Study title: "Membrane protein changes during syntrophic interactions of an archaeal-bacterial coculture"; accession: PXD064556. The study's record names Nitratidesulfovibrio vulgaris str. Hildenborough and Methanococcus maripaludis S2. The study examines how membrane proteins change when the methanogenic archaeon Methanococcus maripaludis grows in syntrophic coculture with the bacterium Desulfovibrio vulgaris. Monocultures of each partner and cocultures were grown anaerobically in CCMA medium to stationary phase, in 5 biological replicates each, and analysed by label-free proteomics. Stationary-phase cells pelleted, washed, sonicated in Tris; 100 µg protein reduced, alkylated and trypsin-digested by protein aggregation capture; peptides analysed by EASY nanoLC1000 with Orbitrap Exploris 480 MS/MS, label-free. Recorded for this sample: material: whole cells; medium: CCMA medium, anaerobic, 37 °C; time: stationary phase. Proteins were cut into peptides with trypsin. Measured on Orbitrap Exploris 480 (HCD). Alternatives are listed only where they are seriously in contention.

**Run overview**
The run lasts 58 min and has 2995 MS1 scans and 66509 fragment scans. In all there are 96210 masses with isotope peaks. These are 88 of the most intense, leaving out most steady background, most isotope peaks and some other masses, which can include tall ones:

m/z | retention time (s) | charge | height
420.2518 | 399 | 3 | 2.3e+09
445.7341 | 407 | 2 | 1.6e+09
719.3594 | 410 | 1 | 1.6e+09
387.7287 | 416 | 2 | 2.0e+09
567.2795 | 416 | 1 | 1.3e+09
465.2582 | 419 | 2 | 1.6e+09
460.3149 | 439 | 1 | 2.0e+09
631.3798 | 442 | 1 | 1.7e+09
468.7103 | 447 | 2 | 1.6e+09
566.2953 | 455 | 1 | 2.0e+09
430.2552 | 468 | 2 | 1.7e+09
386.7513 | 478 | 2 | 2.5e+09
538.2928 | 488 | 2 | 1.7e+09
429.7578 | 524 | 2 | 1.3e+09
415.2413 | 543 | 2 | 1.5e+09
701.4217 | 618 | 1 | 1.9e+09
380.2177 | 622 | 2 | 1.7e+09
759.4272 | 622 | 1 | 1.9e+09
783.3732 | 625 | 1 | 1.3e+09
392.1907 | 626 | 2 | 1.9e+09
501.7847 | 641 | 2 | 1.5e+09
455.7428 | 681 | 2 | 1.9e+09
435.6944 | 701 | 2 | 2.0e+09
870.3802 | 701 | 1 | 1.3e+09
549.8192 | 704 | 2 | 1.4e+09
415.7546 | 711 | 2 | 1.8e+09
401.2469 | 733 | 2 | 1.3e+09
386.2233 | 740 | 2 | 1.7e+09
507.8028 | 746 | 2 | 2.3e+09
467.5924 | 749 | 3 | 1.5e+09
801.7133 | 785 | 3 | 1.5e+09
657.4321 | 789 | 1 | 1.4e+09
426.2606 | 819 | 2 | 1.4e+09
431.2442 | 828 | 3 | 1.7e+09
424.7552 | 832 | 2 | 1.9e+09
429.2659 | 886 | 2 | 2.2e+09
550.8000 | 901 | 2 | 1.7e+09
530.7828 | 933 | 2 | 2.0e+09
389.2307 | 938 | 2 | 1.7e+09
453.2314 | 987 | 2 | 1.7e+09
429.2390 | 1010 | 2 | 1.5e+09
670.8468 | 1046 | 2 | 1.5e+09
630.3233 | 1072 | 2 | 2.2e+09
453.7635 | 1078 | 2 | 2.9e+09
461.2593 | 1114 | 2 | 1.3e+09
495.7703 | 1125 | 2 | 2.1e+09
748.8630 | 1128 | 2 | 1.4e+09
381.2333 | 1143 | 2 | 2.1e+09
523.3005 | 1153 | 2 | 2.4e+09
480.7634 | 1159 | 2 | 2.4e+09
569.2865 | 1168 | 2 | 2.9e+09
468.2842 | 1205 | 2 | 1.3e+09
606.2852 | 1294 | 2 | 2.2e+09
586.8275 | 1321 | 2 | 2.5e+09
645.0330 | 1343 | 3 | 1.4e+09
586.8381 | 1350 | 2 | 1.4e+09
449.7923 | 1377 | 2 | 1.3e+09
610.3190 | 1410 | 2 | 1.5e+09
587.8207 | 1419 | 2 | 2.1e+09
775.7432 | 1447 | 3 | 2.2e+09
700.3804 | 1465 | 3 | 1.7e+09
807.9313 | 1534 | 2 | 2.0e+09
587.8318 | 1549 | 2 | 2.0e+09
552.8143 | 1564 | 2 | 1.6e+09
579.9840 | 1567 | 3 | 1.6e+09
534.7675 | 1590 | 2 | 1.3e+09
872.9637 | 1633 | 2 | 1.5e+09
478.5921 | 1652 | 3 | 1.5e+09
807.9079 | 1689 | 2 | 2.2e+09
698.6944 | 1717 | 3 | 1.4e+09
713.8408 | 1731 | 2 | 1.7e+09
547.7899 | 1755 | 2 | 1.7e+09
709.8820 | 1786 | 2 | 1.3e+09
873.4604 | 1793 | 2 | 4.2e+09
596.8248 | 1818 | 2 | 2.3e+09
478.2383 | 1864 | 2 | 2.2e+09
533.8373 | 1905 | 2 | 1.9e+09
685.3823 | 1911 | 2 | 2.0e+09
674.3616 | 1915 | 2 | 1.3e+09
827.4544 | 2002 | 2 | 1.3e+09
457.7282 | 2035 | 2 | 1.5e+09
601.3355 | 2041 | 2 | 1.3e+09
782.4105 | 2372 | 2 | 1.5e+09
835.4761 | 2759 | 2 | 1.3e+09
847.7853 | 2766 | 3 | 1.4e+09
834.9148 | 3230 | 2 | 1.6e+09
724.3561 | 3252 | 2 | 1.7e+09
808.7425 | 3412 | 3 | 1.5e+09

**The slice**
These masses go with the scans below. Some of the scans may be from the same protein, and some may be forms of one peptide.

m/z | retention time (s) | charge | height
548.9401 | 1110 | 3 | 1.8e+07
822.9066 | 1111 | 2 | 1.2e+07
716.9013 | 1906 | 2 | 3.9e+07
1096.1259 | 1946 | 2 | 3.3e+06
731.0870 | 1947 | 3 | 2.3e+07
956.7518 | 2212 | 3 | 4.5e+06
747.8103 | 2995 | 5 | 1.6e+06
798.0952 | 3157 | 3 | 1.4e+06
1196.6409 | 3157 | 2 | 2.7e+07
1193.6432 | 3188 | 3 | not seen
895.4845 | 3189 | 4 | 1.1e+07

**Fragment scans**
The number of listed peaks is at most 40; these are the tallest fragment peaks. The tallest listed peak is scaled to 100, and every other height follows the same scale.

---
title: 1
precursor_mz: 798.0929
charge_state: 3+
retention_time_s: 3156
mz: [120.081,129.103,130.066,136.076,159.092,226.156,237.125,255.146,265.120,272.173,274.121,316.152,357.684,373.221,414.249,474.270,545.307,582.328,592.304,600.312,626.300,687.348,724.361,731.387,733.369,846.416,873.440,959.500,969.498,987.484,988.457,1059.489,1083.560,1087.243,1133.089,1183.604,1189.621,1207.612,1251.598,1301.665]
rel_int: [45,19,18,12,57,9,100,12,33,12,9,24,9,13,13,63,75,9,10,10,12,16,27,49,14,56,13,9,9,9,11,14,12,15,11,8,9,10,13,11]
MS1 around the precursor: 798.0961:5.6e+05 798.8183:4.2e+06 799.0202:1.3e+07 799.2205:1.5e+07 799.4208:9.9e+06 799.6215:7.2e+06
Fragment annotation:
m/z 414.249: y4
m/z 600.312: y6 +AD
m/z 687.348: y7 +S
m/z 988.457: y9 +DW
m/z 1059.489: y10 +A
m/z 316.152: b3 +SDL
m/z 159.092: W immonium
Best match: SDLLPLSGLNPLLADWSADAPAR
Reliability: strong, 85%
Probably co-isolated: TYFDDPKAIEALTFLVDLAGKHGVSPSGTIDWATTPR, charge 5, m/z 798.82; its peaks: b2 265.120, y2 272.173, y3 373.221, y4 474.270, y5 545.307, y6 731.387, y7 846.416, y8 959.500, b11 1251.598, y12 1301.665

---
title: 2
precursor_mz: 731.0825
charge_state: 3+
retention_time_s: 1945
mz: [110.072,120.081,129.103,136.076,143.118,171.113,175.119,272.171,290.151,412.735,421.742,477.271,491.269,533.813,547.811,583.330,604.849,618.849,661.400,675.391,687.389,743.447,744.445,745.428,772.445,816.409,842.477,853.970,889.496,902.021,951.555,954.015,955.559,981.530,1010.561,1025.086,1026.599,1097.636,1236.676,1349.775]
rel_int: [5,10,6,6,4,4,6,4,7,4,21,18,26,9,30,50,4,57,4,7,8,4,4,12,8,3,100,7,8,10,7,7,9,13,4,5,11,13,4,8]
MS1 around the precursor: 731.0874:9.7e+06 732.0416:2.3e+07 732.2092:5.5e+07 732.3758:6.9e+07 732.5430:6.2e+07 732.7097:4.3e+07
Fragment annotation:
m/z 175.119: y1 +R
m/z 745.428: y7
m/z 842.477: y8 +P
m/z 421.742: y8++
m/z 955.559: y9 +L
m/z 1026.599: y10 +A
m/z 1097.636: y11 +A
m/z 902.021: y17++
m/z 951.555: y18++ +V
m/z 1025.086: y19++ +F
m/z 290.151: b3 +AAF
m/z 981.530: b9
m/z 491.269: b9++
m/z 547.811: b10++ +L
m/z 583.330: b11++ +A
m/z 618.849: b12++ +A
m/z 1349.775: b13 +L
m/z 675.391: b13++
m/z 412.735: y8-H2O++
m/z 143.118: internal VA-CO
m/z 171.113: internal VA
m/z 110.072: H immonium
m/z 120.081: F immonium
Best match: AAFVALRDHLAALPGTELAVR
Reliability: strong, 90%

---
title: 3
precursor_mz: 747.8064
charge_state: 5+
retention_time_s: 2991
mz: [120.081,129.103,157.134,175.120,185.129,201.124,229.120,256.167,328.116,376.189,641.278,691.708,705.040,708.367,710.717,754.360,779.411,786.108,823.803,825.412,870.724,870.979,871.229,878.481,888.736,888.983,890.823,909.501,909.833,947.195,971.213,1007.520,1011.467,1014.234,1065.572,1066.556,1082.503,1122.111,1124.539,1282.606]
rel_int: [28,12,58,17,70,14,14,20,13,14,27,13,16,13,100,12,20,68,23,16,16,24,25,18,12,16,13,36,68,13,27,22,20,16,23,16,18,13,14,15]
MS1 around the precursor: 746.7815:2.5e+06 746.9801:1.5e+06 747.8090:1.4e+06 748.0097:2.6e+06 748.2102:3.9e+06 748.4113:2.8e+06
Fragment annotation:
m/z 175.120: y1 +R
m/z 691.708: y17+++
m/z 1065.572: y18++ +G
m/z 710.717: y18+++
m/z 1122.111: y19++ +L
m/z 786.108: y20+++ +I
m/z 823.803: y21+++ +I
m/z 909.501: y24+++ +GAE
m/z 947.195: y25+++ +I
m/z 185.129: b2 +AI
m/z 256.167: b3 +A
m/z 825.412: b8
m/z 1066.556: b11 +AIG
m/z 157.134: a2
m/z 201.124: internal DL-CO
m/z 229.120: internal DL
m/z 328.116: internal PDD
m/z 641.278: internal PDDLEA
m/z 909.833: y24+++ isotope
Best match: AIAPDDLEAIGAEIILGNTYHLYLRPGDELVARR
Reliability: strong, 90%

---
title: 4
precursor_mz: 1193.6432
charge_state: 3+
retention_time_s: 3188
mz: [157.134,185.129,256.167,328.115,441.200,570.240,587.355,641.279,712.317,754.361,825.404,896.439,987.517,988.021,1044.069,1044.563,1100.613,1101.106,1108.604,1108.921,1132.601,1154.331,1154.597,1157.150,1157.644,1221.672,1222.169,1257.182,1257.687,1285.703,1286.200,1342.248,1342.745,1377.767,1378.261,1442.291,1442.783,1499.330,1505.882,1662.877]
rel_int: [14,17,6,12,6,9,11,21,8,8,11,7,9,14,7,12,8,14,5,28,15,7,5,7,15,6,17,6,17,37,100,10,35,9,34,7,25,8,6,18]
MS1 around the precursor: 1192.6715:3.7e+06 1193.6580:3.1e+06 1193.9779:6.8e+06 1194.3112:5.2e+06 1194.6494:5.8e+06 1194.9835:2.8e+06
Compared with scan 3, the neutral mass is about 156.09 Da lighter. The peaks in common include scan 3's b2, b3 and b8. Shifted by that mass, divided by the ion's charge: that scan's y18++ to 987.517 (y17++ here), y19++ to 1044.069 (y18++ here).
Fragment annotation:
m/z 587.355: y5
m/z 987.517: y17++
m/z 1044.069: y18++ +L
m/z 1100.613: y19++ +I
m/z 1157.150: y20++ +I
m/z 1221.672: y21++ +E
m/z 1257.182: y22++ +A
m/z 1285.703: y23++ +G
m/z 1342.248: y24++ +I
m/z 1377.767: y25++ +A
m/z 1442.291: y26++ +E
m/z 185.129: b2 +AI
m/z 256.167: b3 +A
m/z 825.404: b8
m/z 896.439: b9 +A
m/z 1662.877: b17
m/z 1108.604: y10-NH3
m/z 157.134: a2
m/z 328.115: internal PDD
m/z 441.200: internal PDDL
m/z 641.279: internal PDDLEA
m/z 988.021: y17++ isotope
m/z 1044.563: y18++ isotope
m/z 1101.106: y19++ isotope
m/z 1157.644: y20++ isotope
m/z 1222.169: y21++ isotope
m/z 1257.687: y22++ isotope
m/z 1286.200: y23++ isotope
Best match: AIAPDDLEAIGAEIILGNTYHLYLRPGDELVAR
Reliability: strong, 90%

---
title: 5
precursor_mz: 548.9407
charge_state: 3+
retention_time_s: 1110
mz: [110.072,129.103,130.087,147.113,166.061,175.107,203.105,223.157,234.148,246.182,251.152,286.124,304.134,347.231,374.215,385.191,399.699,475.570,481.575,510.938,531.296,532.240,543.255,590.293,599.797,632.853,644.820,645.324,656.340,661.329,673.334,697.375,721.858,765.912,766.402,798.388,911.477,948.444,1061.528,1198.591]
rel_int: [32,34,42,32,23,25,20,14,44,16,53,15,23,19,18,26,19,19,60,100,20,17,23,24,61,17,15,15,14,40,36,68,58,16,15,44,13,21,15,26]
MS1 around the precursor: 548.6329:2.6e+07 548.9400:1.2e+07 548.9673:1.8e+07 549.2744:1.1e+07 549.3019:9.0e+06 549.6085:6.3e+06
Fragment annotation:
m/z 374.215: y4
m/z 590.293: y6 +TD
m/z 661.329: y7 +A
m/z 798.388: y8 +H
m/z 399.699: y8++
m/z 911.477: y9 +I
m/z 644.820: y12++ +TFE
m/z 673.334: y13++ +G
m/z 721.858: y14++ +P
m/z 481.575: y14+++
m/z 203.105: b2 +TT
m/z 175.107: a2
m/z 532.240: internal PGTFE
m/z 645.324: internal PGTFEI
m/z 110.072: H immonium
Best match: TTPGTFEIHATDGAAR
Reliability: very strong, 99%

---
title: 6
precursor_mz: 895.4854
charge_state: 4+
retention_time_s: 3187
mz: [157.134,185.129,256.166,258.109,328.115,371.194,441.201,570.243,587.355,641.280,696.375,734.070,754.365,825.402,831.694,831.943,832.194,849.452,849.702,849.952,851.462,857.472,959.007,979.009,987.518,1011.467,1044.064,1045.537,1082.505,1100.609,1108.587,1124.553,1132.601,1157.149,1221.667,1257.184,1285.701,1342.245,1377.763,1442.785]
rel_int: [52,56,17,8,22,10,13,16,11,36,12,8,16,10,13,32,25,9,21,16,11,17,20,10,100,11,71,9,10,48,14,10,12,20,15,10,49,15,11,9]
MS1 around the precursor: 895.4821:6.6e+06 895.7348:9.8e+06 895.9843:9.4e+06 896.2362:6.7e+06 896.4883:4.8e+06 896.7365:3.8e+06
The same neutral mass as scan 4, at another charge and at about the same time. Recurring here: that scan's y18++, y19++, y20++, y21++, y22++, y23++, y24++ and y25++.
Fragment annotation:
m/z 587.355: y5
m/z 851.462: y14++
m/z 959.007: y16++ +NT
m/z 987.518: y17++ +G
m/z 1044.064: y18++ +L
m/z 696.375: y18+++
m/z 1100.609: y19++ +I
m/z 734.070: y19+++
m/z 1157.149: y20++ +I
m/z 1221.667: y21++ +E
m/z 1257.184: y22++ +A
m/z 1285.701: y23++ +G
m/z 857.472: y23+++
m/z 1342.245: y24++ +I
m/z 1377.763: y25++ +A
m/z 1108.587: y30+++
m/z 831.694: y30++++
m/z 849.452: y31++++ +A
m/z 185.129: b2 +AI
m/z 256.166: b3 +A
m/z 825.402: b8
m/z 371.194: y7-H2O++
m/z 979.009: y17-NH3++
m/z 157.134: a2
m/z 258.109: internal GAE
m/z 328.115: internal PDD
m/z 441.201: internal PDDL
m/z 570.243: internal PDDLE
m/z 641.280: internal PDDLEA
m/z 831.943: y30++++ isotope
m/z 832.194: y30++++ 2nd isotope
m/z 849.702: y31++++ isotope
m/z 849.952: y31++++ 2nd isotope
Best match: AIAPDDLEAIGAEIILGNTYHLYLRPGDELVAR
Reliability: strong, 90%

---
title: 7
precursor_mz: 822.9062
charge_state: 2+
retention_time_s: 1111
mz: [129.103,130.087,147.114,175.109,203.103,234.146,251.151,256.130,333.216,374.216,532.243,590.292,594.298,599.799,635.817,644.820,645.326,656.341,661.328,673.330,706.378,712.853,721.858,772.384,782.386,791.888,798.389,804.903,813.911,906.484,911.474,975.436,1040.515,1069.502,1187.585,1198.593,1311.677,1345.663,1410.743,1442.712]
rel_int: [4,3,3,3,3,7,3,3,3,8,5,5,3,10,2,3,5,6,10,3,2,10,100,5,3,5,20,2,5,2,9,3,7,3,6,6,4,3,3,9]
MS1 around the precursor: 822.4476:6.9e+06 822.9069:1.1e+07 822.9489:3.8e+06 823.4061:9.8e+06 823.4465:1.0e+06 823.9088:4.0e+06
The same neutral mass as scan 5, in a different charge state and at about the same time. Shared peaks include that scan's y4, y6, y7, y8, y9, y12++, y13++ and y14++.
Fragment annotation:
m/z 374.216: y4
m/z 590.292: y6 +TD
m/z 661.328: y7 +A
m/z 798.389: y8 +H
m/z 911.474: y9 +I
m/z 1040.515: y10 +E
m/z 1187.585: y11 +F
m/z 594.298: y11++
m/z 644.820: y12++ +T
m/z 1345.663: y13 +G
m/z 673.330: y13++
m/z 1442.712: y14 +P
m/z 721.858: y14++
m/z 772.384: y15++ +T
m/z 203.103: b2 +TT
m/z 635.817: y12-H2O++
m/z 712.853: y14-H2O++
m/z 175.109: a2
m/z 256.130: internal TPG
m/z 532.243: internal PGTFE
m/z 645.326: internal PGTFEI
Best match: TTPGTFEIHATDGAAR
Reliability: very strong, 99%
Probably co-isolated: LHEALRADYEIVSK, charge 2, m/z 822.45; its peaks: y1 147.114, y2 234.146, b2 251.151, y3 333.216, b8 906.484, b10 1198.593, b11 1311.677, b12 1410.743

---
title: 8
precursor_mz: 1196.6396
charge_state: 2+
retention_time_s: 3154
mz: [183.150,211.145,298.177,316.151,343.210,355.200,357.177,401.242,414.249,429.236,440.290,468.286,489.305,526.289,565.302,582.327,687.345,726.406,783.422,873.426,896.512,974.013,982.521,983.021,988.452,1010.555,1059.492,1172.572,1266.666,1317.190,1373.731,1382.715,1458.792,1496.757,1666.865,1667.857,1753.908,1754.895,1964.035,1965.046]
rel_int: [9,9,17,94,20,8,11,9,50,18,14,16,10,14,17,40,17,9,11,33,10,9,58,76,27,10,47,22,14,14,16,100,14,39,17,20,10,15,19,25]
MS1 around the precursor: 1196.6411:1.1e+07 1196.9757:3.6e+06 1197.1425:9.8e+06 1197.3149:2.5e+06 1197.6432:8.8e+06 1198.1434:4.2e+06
Same neutral mass as scan 1, in a different charge state and at about the same time. The peaks in common include scan 1's b3, y4, y7, y9 and y10.
Fragment annotation:
m/z 343.210: y3 +PAR
m/z 414.249: y4 +A
m/z 687.345: y7 +SAD
m/z 873.426: y8 +W
m/z 988.452: y9 +D
m/z 1059.492: y10 +A
m/z 1172.572: y11 +L
m/z 1382.715: y13 +PL
m/z 1496.757: y14 +N
m/z 1666.865: y16 +GL
m/z 1753.908: y17 +S
m/z 1964.035: y19 +PL
m/z 982.521: y19++
m/z 316.151: b3 +SDL
m/z 429.236: b4 +L
m/z 526.289: b5 +P
m/z 726.406: b7 +LS
m/z 783.422: b8 +G
m/z 896.512: b9 +L
m/z 1010.555: b10 +N
m/z 974.013: y19-NH3++
m/z 401.242: a4
m/z 183.150: internal LP-CO
m/z 211.145: internal LP
m/z 298.177: internal PLS
m/z 355.200: internal PLSG
m/z 468.286: internal PLSGL
m/z 582.327: internal PLSGLN
m/z 983.021: y19++ isotope
m/z 1667.857: y16 isotope
m/z 1965.046: y19 isotope
Best match: SDLLPLSGLNPLLADWSADAPAR
Reliability: very strong, 99%

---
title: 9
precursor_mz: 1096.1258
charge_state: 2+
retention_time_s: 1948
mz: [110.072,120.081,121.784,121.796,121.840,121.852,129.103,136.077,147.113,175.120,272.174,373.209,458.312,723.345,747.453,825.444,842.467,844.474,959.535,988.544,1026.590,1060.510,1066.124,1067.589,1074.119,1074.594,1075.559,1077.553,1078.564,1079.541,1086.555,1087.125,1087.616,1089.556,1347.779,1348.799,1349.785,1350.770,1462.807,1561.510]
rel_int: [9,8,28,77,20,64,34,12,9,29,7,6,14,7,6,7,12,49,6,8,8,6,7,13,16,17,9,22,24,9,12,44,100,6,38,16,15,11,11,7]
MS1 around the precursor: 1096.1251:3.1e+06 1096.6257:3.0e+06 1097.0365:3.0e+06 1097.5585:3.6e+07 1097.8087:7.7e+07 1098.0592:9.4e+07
The same neutral mass as scan 2, at another charge and at about the same time. The peaks in common include that scan's b13, y1, y8 and y10.
Fragment annotation:
m/z 175.120: y1 +R
m/z 458.312: y4 +LAV
m/z 842.467: y8
m/z 1026.590: y10 +AL
m/z 1347.779: y13 +HLA
m/z 1462.807: y14 +D
m/z 844.474: b8
m/z 1349.785: b13
m/z 959.535: b19++
m/z 825.444: y8-NH3
m/z 1087.125: parent-H2O++
m/z 1087.616: parent-NH3++
m/z 110.072: H immonium
m/z 120.081: F immonium
Best match: AAFVALRDHLAALPGTELAVR
Reliability: strong, 90%

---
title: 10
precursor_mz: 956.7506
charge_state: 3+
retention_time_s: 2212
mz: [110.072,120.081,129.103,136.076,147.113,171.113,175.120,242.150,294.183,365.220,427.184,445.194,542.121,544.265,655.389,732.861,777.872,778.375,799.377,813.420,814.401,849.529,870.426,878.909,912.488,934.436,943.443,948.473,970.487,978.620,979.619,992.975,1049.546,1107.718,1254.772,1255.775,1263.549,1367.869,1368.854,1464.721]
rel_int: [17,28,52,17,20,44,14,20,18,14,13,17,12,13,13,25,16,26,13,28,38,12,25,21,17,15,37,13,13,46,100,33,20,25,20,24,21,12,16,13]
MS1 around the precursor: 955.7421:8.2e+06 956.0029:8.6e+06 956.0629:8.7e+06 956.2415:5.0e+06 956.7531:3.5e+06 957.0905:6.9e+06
Fragment annotation: no assignments
Best match: no reliable match

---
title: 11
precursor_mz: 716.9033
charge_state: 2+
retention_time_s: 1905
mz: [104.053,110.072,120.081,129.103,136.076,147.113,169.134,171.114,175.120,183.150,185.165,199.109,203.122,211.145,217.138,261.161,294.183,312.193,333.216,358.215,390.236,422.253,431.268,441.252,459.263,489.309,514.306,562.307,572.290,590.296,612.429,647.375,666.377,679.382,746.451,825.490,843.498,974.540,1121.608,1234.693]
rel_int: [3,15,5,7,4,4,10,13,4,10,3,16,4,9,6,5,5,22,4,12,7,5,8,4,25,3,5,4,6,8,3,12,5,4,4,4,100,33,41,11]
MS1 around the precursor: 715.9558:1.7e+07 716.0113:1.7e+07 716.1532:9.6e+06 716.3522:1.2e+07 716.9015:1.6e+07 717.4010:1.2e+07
Fragment annotation:
m/z 147.113: y1 +K
m/z 333.216: y3 +SV
m/z 390.236: y4 +G
m/z 489.309: y5 +V
m/z 647.375: y7 +GT
m/z 746.451: y8 +V
m/z 843.498: y9 +P
m/z 422.253: y9++
m/z 974.540: y10 +M
m/z 1121.608: y11 +F
m/z 1234.693: y12 +I
m/z 666.377: y13++ +P
m/z 199.109: b2 +TP
m/z 312.193: b3 +I
m/z 459.263: b4 +F
m/z 129.103: y1-H2O
m/z 825.490: y9-H2O
m/z 294.183: b3-H2O
m/z 441.252: b4-H2O
m/z 572.290: b5-H2O
m/z 171.114: a2
m/z 431.268: a4
m/z 183.150: internal PI-CO
m/z 211.145: internal PI
m/z 261.161: internal IF
m/z 358.215: internal PIF
m/z 104.053: M immonium
m/z 120.081: F immonium
Best match: TPIFMPVGTVGSVK
Reliability: very strong, 99%

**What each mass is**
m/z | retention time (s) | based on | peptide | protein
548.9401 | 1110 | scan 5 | TTPGTFEIHATDGAAR | tgt
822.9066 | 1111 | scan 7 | TTPGTFEIHATDGAAR | tgt
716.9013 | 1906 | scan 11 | TPIFMPVGTVGSVK | tgt
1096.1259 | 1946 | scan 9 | AAFVALRDHLAALPGTELAVR | Uncharacterized protein (Q72BL4)
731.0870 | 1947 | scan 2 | AAFVALRDHLAALPGTELAVR | Uncharacterized protein (Q72BL4)
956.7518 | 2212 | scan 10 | unknown | -
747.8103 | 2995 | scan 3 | AIAPDDLEAIGAEIILGNTYHLYLRPGDELVARR | tgt
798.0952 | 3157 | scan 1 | SDLLPLSGLNPLLADWSADAPAR | Uncharacterized protein (Q72BL4)
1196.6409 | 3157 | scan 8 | SDLLPLSGLNPLLADWSADAPAR | Uncharacterized protein (Q72BL4)
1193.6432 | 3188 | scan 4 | AIAPDDLEAIGAEIILGNTYHLYLRPGDELVAR | tgt
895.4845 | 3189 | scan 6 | AIAPDDLEAIGAEIILGNTYHLYLRPGDELVAR | tgt

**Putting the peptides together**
- Scans 1, 2, 8 and 9: 2 peptides of Uncharacterized protein (DVU_1621, Q72BL4, Nitratidesulfovibrio vulgaris). These scans cover residues 2-45 of its 140 residues.
- Scans 3, 4, 5, 6, 7 and 11: 4 peptides of Queuine tRNA-ribosyltransferase (tgt, Q72E53, Nitratidesulfovibrio vulgaris). These scans cover residues 2-17 and 30-77 of its 375 residues.